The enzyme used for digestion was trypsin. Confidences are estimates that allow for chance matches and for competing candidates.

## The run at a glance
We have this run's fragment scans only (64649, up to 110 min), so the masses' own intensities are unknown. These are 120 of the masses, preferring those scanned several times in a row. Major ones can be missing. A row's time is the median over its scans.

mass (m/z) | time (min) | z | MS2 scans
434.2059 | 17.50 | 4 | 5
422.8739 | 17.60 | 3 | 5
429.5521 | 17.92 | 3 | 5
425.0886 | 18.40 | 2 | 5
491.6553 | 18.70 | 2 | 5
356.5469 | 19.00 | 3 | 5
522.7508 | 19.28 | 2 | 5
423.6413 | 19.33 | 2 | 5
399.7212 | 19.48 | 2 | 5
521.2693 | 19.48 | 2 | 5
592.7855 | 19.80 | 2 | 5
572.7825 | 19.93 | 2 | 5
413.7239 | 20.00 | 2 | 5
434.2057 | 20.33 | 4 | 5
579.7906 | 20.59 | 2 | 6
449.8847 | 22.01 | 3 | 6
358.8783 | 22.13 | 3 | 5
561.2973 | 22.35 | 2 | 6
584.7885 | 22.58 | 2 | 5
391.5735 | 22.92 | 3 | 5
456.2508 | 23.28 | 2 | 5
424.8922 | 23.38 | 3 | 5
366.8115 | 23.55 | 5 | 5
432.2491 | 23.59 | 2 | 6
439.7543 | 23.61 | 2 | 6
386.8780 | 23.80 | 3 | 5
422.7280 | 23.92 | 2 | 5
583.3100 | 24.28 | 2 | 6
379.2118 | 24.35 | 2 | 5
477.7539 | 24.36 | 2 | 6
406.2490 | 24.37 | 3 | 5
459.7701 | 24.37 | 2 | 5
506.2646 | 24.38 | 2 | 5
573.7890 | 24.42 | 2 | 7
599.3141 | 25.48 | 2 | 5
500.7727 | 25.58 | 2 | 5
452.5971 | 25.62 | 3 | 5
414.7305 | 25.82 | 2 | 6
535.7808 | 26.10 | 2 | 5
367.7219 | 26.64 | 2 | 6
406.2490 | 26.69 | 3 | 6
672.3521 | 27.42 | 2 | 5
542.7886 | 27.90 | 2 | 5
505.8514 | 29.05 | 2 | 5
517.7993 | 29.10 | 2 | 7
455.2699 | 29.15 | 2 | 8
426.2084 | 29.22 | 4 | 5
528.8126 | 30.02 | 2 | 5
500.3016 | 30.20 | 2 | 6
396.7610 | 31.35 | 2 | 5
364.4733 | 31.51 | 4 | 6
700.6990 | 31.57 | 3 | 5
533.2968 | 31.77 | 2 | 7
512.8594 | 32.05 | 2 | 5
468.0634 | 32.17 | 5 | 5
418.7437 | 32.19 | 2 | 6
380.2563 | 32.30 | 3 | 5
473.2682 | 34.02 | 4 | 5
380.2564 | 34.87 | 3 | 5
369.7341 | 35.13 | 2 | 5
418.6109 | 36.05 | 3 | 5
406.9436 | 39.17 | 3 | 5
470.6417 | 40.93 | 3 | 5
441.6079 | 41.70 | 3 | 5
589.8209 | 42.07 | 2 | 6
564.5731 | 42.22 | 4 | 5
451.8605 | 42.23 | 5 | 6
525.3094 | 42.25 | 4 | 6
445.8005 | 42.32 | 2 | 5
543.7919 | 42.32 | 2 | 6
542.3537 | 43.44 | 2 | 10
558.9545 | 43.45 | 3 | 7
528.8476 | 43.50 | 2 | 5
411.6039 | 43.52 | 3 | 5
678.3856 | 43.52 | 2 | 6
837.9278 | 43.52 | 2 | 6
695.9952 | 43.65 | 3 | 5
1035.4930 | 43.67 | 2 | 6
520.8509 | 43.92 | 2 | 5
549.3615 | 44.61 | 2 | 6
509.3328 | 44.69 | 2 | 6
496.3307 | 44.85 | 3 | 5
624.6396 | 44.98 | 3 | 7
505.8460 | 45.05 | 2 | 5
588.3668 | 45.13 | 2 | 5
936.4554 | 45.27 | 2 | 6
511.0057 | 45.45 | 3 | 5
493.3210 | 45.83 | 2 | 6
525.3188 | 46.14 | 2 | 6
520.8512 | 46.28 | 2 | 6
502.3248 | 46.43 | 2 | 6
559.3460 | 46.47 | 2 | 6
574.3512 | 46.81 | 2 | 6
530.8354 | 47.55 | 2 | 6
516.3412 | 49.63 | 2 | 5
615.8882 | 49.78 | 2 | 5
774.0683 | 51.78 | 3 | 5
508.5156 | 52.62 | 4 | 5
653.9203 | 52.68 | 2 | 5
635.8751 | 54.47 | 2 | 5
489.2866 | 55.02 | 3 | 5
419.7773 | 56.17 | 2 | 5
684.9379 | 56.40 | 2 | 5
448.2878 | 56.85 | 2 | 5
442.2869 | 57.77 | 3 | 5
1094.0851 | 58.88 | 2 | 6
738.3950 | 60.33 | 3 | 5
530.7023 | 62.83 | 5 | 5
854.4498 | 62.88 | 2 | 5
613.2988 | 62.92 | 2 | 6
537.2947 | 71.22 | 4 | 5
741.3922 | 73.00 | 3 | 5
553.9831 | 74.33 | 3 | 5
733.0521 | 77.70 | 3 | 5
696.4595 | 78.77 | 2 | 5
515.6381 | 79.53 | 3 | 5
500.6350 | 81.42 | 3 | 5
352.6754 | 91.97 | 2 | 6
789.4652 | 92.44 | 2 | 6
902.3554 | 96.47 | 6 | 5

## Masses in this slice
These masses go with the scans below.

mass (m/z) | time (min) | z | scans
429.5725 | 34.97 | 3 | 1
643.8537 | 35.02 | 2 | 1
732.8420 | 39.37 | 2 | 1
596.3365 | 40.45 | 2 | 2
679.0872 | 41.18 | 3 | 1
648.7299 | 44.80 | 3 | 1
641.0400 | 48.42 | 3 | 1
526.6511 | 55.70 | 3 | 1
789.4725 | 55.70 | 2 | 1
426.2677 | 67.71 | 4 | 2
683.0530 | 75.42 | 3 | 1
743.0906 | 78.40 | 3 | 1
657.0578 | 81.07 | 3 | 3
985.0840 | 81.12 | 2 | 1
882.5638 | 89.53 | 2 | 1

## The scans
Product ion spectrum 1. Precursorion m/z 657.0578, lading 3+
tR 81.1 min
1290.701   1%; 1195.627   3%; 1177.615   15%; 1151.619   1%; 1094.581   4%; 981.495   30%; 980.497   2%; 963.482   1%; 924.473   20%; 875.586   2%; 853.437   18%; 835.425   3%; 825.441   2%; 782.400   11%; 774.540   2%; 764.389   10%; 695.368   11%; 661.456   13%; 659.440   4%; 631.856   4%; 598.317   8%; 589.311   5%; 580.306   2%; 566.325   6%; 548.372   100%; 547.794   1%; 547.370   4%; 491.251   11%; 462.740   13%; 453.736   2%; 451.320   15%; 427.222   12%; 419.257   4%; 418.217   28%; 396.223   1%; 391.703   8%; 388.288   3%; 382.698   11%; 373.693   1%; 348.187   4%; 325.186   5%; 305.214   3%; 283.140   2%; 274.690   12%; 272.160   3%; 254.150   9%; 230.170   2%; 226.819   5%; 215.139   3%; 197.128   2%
Fragment matches: y1 +K(+304.21) at 451.32, y2 +P at 548.37, y2++ at 274.69, y3 +I at 661.46, y4 +I at 774.54, y5 +T at 875.59, b1 +(+304.21)-N at 419.26, b2 +F at 566.33, b3 +E at 695.37, b4 +S at 782.40, b5 +A at 853.44, b6 +A at 924.47, b7 +G at 981.50, b8 +L at 1094.58, b9 +T at 1195.63, b4-H2O at 764.39, b5-H2O at 835.43, b7-H2O at 963.48, b9-H2O at 1177.62, b10-H2O at 1290.70, a5 at 825.44, int. LT-H2O at 197.13, int. LT at 215.14, int. GLT-H2O at 254.15, int. GLT at 272.16, tag ion at 305.21
Proposed sequence: (+304.21)-NFESAAGLTIIPK(+304.21) (99%)

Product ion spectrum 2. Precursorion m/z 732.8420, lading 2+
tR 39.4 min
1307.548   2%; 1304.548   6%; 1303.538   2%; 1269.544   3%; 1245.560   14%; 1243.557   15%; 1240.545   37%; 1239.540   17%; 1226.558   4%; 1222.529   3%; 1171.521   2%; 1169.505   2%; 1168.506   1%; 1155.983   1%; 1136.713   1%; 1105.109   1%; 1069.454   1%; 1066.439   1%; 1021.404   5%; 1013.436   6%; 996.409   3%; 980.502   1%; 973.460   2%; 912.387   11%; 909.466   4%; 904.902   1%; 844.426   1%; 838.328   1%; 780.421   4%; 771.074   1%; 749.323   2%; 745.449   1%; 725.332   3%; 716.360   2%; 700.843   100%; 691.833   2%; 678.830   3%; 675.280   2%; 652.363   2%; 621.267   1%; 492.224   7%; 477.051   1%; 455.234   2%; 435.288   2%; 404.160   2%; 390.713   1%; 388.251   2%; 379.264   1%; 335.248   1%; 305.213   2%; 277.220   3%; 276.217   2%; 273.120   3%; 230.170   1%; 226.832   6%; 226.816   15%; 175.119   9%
Fragment matches: y1 +R at 175.12, y4 +AMD at 492.22, y5 +E at 621.27, y6 +Q at 749.32, y7 +Y at 912.39, y8 +T at 1013.44, b3 +(+304.21)-M(+15.99)TY at 716.36, b4 +Q at 844.43, b5 +E at 973.46, y2-NH3 at 273.12, y3-NH3 at 404.16, y8-NH3 at 996.41, b3-CH4SO at 652.36, b4-CH4SO at 780.42, b5-CH4SO at 909.47, b6-CH4SO at 980.50, parent-CH4SO++ at 700.84, tag ion at 305.21
Proposed sequence: (+304.21)-M(+15.99)TYQEAMDR (90%)

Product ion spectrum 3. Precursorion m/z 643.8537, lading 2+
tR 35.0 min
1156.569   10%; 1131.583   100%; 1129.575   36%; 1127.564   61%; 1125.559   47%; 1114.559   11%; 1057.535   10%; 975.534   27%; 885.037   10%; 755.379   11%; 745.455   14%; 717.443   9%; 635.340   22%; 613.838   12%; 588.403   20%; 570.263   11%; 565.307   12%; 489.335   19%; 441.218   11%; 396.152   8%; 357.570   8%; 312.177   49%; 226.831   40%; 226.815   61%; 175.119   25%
Fragment matches: y1 +R at 175.12, y2 +H at 312.18, y3 +E at 441.22, y4 +E at 570.26, b2 +(+304.21)-AI at 489.34, b3 +V at 588.40, b4 +E at 717.44, b6 +EE at 975.53, parent-NH3++ at 635.34, int. EEH at 396.15
Proposed sequence: (+304.21)-AIVEEEHR (99%)

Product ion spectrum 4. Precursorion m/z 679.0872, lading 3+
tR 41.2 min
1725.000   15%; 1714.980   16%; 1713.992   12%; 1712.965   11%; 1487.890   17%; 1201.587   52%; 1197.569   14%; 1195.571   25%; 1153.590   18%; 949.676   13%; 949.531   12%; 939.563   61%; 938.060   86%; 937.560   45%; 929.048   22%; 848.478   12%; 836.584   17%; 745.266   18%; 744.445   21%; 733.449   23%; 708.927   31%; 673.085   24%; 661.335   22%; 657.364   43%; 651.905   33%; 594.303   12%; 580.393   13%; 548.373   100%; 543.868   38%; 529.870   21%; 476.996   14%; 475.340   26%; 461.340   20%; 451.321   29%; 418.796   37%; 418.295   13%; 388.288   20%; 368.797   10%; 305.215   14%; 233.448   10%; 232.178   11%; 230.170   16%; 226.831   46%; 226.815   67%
Fragment matches: y1 +K(+304.21) at 451.32, y2 +P at 548.37, y4 +NA at 733.45, y5 +D at 848.48, y6 +T at 949.53, b2 +(+304.21)-K(+304.21)V at 836.58, b2++ at 418.80, b3 +I at 949.68, b3++ at 475.34, b4++ +H at 543.87, b6++ +TD at 651.91, b7++ +N at 708.93, b8 +A at 1487.89, b8++ at 744.45, parent-H2O+++ at 673.09, tag ion at 305.22
Proposed sequence: (+304.21)-K(+304.21)VIHTDNAPK(+304.21) (99%)

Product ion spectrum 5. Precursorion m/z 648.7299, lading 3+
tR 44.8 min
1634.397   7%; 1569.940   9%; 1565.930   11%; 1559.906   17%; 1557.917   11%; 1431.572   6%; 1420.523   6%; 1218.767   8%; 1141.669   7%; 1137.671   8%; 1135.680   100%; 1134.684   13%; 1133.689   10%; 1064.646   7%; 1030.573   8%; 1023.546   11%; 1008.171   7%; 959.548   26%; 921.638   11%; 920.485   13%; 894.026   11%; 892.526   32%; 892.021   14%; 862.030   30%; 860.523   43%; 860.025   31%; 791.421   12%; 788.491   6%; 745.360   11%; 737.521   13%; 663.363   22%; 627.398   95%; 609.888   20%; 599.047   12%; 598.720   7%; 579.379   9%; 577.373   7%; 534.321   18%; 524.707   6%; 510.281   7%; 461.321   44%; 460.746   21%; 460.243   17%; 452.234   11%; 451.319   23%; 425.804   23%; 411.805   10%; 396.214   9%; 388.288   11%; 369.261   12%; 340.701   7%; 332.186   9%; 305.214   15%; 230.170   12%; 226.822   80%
Fragment matches: y1 +K(+304.21) at 451.32, y2 +Q at 579.38, y6 at 1023.55, b1 +(+304.21)-K(+304.21) at 737.52, b1++ at 369.26, b2++ +I at 425.80, b3 +A at 921.64, b3++ at 461.32, b6 +PAE at 1218.77, b6++ at 609.89, y6-CH4SO at 959.55, parent-CH4SO+++ at 627.40, tag ion at 305.21
Proposed sequence: (+304.21)-K(+304.21)IAPAEM(+15.99)QK(+304.21) (99%)

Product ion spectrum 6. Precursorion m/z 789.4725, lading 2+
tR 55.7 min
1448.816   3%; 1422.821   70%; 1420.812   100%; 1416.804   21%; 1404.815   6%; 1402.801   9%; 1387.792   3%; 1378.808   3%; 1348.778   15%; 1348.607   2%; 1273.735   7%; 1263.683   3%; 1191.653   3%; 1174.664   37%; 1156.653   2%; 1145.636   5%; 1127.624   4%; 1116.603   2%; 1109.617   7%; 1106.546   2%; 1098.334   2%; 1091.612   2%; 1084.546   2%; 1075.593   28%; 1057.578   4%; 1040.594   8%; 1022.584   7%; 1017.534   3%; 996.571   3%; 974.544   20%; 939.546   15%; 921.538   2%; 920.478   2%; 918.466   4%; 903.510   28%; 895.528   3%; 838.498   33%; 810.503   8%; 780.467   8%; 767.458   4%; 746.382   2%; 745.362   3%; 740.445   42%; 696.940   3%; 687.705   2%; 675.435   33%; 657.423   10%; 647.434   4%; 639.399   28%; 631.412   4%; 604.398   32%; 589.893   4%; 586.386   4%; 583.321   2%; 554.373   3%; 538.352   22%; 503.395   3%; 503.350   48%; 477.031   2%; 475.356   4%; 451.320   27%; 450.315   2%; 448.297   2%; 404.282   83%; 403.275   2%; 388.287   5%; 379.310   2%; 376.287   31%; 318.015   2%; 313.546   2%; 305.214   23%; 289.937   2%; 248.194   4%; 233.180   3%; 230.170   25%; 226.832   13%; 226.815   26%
Fragment matches: y1 +K(+304.21) at 451.32, y2 +S at 538.35, y3 +T at 639.40, y4 +T at 740.45, y5 +Y at 903.51, y6 +A at 974.54, y7 +T at 1075.59, y8 +V at 1174.66, b1 +(+304.21)-V at 404.28, b2 +V at 503.35, b3 +T at 604.40, b4 +A at 675.44, b5 +Y at 838.50, b6 +T at 939.55, b7 +T at 1040.59, b8 +S at 1127.62, y7-H2O at 1057.58, y8-H2O at 1156.65, b3-H2O at 586.39, b4-H2O at 657.42, b6-H2O at 921.54, b7-H2O at 1022.58, b8-H2O at 1109.62, a1 at 376.29, a2 at 475.36, a5 at 810.50, parent-H2O++ at 780.47, tag ion at 305.21
Proposed sequence: (+304.21)-VVTAYTTSK(+304.21) (99%)

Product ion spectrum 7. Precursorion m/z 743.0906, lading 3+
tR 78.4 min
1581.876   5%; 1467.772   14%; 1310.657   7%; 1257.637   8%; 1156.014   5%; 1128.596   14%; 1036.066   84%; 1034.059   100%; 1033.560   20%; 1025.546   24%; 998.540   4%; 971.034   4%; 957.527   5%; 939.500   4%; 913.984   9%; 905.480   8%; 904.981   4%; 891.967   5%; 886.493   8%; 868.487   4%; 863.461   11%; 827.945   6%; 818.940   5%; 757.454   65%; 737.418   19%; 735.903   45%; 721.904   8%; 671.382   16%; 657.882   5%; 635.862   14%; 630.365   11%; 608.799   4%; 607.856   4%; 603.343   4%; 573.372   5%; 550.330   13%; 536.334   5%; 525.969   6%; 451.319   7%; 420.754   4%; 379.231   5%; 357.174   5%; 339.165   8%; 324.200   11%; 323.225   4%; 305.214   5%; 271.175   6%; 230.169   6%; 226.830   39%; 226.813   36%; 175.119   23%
Fragment matches: y1 +R at 175.12, y5 at 573.37, y7 +PS at 757.45, y7++ at 379.23, y8 +E at 886.49, y9 +A at 957.53, y11 +NG at 1128.60, y12 +E at 1257.64, y14 +PI at 1467.77, b2++ +(+304.21)-WR at 324.20, b6++ at 550.33, b8++ +NG at 635.86, b9++ +A at 671.38, b10++ +E at 735.90, b12++ +PS at 827.95, b13++ +A at 863.46, b14++ +T at 913.98, y2-NH3 at 271.18, y8-H2O at 868.49, b2-NH3 at 630.37, b4-NH3++ at 420.75, b12-H2O++ at 818.94, b14-H2O++ at 904.98, b14-NH3++ at 905.48, parent-NH3+++ at 737.42, int. IEN-H2O at 339.17, int. IEN at 357.17, tag ion at 305.21
Proposed sequence: (+304.21)-WRLPIENGAEPSATLIR (99%)

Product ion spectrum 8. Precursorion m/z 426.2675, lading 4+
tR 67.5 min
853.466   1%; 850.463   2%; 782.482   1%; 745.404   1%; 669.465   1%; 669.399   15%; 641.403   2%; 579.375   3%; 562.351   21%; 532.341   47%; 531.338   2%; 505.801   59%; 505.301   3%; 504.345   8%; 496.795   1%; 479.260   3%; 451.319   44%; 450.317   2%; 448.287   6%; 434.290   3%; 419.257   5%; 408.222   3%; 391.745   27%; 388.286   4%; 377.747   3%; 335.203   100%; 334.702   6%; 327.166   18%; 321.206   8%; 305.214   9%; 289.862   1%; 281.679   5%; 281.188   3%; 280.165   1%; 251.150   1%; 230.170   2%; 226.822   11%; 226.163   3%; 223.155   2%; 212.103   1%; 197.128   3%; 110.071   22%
Fragment matches: y1 +K(+304.21) at 451.32, y1++ at 226.16, y2 +Q at 579.38, b2 +(+304.21)-GG at 419.26, b3 +I at 532.34, b4 +H at 669.40, b4++ at 335.20, b5 +I at 782.48, b5++ at 391.75, b6++ +I at 448.29, b7++ +D at 505.80, y1-NH3 at 434.29, y2-NH3++ at 281.68, b7-H2O++ at 496.80, a3 at 504.35, a4 at 641.40, int. IH-CO at 223.16, int. IH at 251.15, int. HIID at 479.26, immonium H at 110.07, tag ion at 305.21
Proposed sequence: (+304.21)-GGIHIIDLQK(+304.21) (99%)

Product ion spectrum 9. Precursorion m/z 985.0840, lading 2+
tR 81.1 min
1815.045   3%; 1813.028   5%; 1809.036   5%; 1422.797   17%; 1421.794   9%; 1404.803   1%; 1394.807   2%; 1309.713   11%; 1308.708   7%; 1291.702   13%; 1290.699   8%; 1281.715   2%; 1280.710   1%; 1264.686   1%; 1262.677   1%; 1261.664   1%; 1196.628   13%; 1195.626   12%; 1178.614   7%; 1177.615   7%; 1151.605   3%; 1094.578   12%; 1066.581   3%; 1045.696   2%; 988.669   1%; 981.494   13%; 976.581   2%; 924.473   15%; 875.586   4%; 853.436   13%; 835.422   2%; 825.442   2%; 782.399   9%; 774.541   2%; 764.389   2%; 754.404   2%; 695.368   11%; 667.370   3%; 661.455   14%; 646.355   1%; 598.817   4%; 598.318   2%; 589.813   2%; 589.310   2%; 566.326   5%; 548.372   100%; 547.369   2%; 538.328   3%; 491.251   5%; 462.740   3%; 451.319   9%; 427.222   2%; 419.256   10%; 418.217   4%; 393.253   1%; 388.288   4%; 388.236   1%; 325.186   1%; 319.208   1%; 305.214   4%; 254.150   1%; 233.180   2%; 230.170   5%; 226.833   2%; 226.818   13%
Same neutral mass as scan 1, at another charge and at about the same time. Shared peaks include that scan's b7, b8, b9, y1, y2, y3, y4 and y5.
Fragment matches: y1 +K(+304.21) at 451.32, y2 +P at 548.37, y3 +I at 661.46, y4 +I at 774.54, y5 +T at 875.59, y6 +L at 988.67, y7 +G at 1045.70, b1 +(+304.21)-N at 419.26, b2 +F at 566.33, b3 +E at 695.37, b4 +S at 782.40, b5 +A at 853.44, b6 +A at 924.47, b7 +G at 981.49, b8 +L at 1094.58, b9 +T at 1195.63, b10 +I at 1308.71, b11 +I at 1421.79, b4-H2O at 764.39, b5-H2O at 835.42, b9-H2O at 1177.62, b10-H2O at 1290.70, a2 at 538.33, a3 at 667.37, a4 at 754.40, a5 at 825.44, a8 at 1066.58, a10 at 1280.71, tag ion at 305.21, b9-H2O 13C at 1178.61, b9 13C at 1196.63, a10 13C at 1281.72, b10-H2O 13C at 1291.70
Proposed sequence: (+304.21)-NFESAAGLTIIPK(+304.21) (99%)

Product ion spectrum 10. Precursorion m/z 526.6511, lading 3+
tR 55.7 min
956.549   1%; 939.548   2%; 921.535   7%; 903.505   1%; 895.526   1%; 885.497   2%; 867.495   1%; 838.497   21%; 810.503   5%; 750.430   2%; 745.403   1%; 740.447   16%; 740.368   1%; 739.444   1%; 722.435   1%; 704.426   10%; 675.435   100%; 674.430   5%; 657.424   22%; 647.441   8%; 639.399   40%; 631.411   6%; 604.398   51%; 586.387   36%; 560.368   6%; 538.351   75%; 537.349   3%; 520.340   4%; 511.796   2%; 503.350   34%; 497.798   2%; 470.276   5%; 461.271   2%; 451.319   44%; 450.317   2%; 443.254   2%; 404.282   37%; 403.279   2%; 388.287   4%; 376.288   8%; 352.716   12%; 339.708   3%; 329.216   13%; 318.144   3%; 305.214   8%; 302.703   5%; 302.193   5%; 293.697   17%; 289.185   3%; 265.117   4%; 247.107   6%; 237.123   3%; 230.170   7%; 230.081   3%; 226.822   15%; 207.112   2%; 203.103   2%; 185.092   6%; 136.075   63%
Same neutral mass as scan 6, in a different charge state and at about the same time. Shared peaks include that scan's b4, b5, b6, y1, y2, y3, y4 and y5.
Fragment matches: y1 +K(+304.21) at 451.32, y2 +S at 538.35, y3 +T at 639.40, y4 +T at 740.45, y5 +Y at 903.51, b1 +(+304.21)-V at 404.28, b2 +V at 503.35, b3 +T at 604.40, b4 +A at 675.44, b5 +Y at 838.50, b6 +T at 939.55, y2-H2O at 520.34, y4-H2O at 722.44, y5-H2O at 885.50, y5-H2O++ at 443.25, b3-H2O at 586.39, b4-H2O at 657.42, b6-H2O at 921.54, a1 at 376.29, a4 at 647.44, a5 at 810.50, int. TT-H2O at 185.09, int. TT at 203.10, int. YT-CO at 237.12, int. YT-H2O at 247.11, int. YT at 265.12, immonium Y at 136.08, tag ion at 305.21
Proposed sequence: (+304.21)-VVTAYTTSK(+304.21) (99%)

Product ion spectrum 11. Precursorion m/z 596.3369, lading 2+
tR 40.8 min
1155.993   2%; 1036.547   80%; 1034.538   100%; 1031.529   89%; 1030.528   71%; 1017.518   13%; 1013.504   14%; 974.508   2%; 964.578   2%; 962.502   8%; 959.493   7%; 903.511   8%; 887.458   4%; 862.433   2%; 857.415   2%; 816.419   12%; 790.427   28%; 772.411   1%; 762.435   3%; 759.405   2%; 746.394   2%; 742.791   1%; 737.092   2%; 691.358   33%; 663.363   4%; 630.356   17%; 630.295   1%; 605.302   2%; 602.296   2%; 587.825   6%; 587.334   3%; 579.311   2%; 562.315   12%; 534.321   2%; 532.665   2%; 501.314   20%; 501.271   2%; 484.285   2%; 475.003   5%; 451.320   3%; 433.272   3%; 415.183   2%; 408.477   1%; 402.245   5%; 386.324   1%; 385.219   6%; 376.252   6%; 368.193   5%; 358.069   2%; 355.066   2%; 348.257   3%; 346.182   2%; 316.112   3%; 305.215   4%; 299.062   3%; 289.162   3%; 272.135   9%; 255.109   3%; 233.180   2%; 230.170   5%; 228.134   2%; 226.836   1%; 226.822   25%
Fragment matches: y2 +NR at 289.16, y3 +L at 402.25, y4 +V at 501.31, y5 +E at 630.36, y6 +Q(+0.98) at 759.41, y7 +G at 816.42, b1 +(+304.21)-A at 376.25, b2 +G at 433.27, b3 +Q(+0.98) at 562.32, b4 +E at 691.36, b5 +V at 790.43, b6 +L at 903.51, y2-NH3 at 272.14, y3-NH3 at 385.22, y4-NH3 at 484.29, b5-H2O at 772.41, a1 at 348.26, a3 at 534.32, a4 at 663.36, a5 at 762.44, parent-H2O++ at 587.33, parent-NH3++ at 587.83, int. GQ(+0.98)E at 316.11, int. GQ(+0.98)EV at 415.18, tag ion at 305.22
Proposed sequence: (+304.21)-AGQ(+0.98)EVLNR (99%)

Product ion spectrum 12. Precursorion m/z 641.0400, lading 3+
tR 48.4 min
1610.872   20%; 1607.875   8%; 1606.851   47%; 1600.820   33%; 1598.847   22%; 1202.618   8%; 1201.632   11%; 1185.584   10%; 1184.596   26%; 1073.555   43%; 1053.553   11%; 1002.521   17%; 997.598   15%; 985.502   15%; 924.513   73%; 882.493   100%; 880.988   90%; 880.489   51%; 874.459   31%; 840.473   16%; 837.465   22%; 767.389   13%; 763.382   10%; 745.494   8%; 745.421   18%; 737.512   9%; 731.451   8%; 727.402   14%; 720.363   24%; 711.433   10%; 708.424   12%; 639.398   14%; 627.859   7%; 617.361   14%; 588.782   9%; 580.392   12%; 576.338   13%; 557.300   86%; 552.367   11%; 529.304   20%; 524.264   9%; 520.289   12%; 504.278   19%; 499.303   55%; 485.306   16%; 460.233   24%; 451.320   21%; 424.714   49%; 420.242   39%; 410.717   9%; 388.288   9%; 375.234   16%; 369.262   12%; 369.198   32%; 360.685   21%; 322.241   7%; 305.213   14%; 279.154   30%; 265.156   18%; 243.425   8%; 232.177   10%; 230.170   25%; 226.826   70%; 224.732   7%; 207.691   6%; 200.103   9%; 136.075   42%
Fragment matches: y1 +K(+304.21) at 451.32, y2 +T at 552.37, y3 +S at 639.40, y6 +PGM at 924.51, y7 +E at 1053.55, y8 +M at 1184.60, b1 +(+304.21)-K(+304.21) at 737.51, b1++ at 369.26, b3 +ME at 997.60, b3++ at 499.30, b5++ +PG at 576.34, tag ion at 305.21
Proposed sequence: (+304.21)-K(+304.21)MEPGMSTK(+304.21) (99%)

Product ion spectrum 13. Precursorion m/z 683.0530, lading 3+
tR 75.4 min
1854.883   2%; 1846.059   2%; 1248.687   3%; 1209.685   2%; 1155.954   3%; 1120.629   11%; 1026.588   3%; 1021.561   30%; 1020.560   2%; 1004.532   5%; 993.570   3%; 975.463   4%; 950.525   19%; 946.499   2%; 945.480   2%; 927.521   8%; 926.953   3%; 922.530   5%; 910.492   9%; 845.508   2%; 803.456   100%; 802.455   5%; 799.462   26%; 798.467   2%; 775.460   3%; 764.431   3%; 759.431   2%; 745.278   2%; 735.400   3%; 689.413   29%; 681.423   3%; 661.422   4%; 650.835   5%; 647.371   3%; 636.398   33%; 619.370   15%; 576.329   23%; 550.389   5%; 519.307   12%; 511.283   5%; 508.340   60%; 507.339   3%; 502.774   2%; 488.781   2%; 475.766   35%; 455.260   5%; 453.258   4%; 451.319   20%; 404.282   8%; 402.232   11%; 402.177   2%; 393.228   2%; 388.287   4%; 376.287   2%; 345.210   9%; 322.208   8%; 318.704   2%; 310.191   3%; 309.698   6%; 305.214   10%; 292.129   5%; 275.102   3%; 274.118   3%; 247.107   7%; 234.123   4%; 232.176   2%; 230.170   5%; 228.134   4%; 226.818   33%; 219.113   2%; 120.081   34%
Fragment matches: y1 +K(+304.21) at 451.32, y2 +G at 508.34, y3 +Q at 636.40, y3++ at 318.70, y4 +Y at 799.46, y5 +Q at 927.52, y6 +V at 1026.59, b1 +(+304.21)-V at 404.28, b2 +D at 519.31, b3 +G at 576.33, b4 +L at 689.41, b5 +N at 803.46, b6 +F at 950.53, b7 +A at 1021.56, b8 +V at 1120.63, b9 +Q at 1248.69, y3-NH3 at 619.37, y3-NH3++ at 310.19, y5-NH3 at 910.49, b7-NH3 at 1004.53, a1 at 376.29, a4 at 661.42, a5 at 775.46, a6 at 922.53, a7 at 993.57, int. FA at 219.11, int. LN at 228.13, int. QY at 292.13, immonium F at 120.08, tag ion at 305.21
Proposed sequence: (+304.21)-VDGLNFAVQYQGK(+304.21) (99%)

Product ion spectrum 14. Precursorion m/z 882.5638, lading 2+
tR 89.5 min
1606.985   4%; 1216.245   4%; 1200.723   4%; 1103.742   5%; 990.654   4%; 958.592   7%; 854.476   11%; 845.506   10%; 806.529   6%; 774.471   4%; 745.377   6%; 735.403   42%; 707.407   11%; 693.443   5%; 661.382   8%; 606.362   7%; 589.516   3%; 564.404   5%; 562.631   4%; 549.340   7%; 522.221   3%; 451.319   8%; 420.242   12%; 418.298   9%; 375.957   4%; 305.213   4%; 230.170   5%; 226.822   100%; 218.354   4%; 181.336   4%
Fragment matches: y1 +K(+304.21) at 451.32, y2 +L at 564.40, y3 +E at 693.44, y4 +L at 806.53, y6 +AI at 990.65, y7 +L at 1103.74, b1 +(+304.21)-D at 420.24, b3 +LQ at 661.38, b4 +L at 774.47, b5 +A at 845.51, b6 +I at 958.59, b8 +LE at 1200.72, tag ion at 305.21
Proposed sequence: (+304.21)-DLQLAILELK(+304.21) (99%)

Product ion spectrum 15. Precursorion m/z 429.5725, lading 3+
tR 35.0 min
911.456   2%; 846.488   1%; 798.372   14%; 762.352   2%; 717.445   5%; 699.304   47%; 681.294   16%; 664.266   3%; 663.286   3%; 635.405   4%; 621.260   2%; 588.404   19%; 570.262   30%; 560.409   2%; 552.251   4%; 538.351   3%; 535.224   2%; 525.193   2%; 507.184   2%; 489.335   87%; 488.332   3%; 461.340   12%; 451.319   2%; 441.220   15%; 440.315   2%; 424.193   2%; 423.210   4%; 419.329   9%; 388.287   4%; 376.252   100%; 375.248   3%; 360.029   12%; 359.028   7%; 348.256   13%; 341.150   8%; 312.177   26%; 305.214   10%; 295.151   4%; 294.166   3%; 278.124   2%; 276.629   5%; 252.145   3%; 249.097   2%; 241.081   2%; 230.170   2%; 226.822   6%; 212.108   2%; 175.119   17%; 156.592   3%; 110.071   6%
Same neutral mass as scan 3, at another charge and at about the same time. Shared peaks include scan 3's b2, b3, b4, y1, y2, y3 and y4.
Fragment matches: y1 +R at 175.12, y2 +H at 312.18, y2++ at 156.59, y3 +E at 441.22, y4 +E at 570.26, y5 +E at 699.30, y6 +V at 798.37, y7 +I at 911.46, b1 +(+304.21)-A at 376.25, b2 +I at 489.34, b3 +V at 588.40, b4 +E at 717.45, b5 +E at 846.49, y2-H2O at 294.17, y2-NH3 at 295.15, y3-H2O at 423.21, y3-NH3 at 424.19, y3-H2O++ at 212.11, y4-H2O at 552.25, y4-H2O++ at 276.63, y5-H2O at 681.29, y5-H2O++ at 341.15, a1 at 348.26, a2 at 461.34, a3 at 560.41, int. EEEH at 525.19, immonium H at 110.07, tag ion at 305.21
Proposed sequence: (+304.21)-AIVEEEHR (99%)

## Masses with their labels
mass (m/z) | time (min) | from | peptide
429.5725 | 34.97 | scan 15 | (+304.21)-AIVEEEHR
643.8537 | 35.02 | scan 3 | (+304.21)-AIVEEEHR
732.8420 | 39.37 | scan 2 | (+304.21)-M(+15.99)TYQEAMDR
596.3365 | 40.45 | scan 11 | (+304.21)-AGQ(+0.98)EVLNR
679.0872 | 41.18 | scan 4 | (+304.21)-K(+304.21)VIHTDNAPK(+304.21)
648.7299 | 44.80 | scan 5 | (+304.21)-K(+304.21)IAPAEM(+15.99)QK(+304.21)
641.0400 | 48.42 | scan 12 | (+304.21)-K(+304.21)MEPGMSTK(+304.21)
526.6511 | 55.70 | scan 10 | (+304.21)-VVTAYTTSK(+304.21)
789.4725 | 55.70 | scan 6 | (+304.21)-VVTAYTTSK(+304.21)
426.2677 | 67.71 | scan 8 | (+304.21)-GGIHIIDLQK(+304.21)
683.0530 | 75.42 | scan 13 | (+304.21)-VDGLNFAVQYQGK(+304.21)
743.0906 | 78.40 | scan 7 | (+304.21)-WRLPIENGAEPSATLIR
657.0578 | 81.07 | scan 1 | (+304.21)-NFESAAGLTIIPK(+304.21)
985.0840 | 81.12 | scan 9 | (+304.21)-NFESAAGLTIIPK(+304.21)
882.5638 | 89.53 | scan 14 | (+304.21)-DLQLAILELK(+304.21)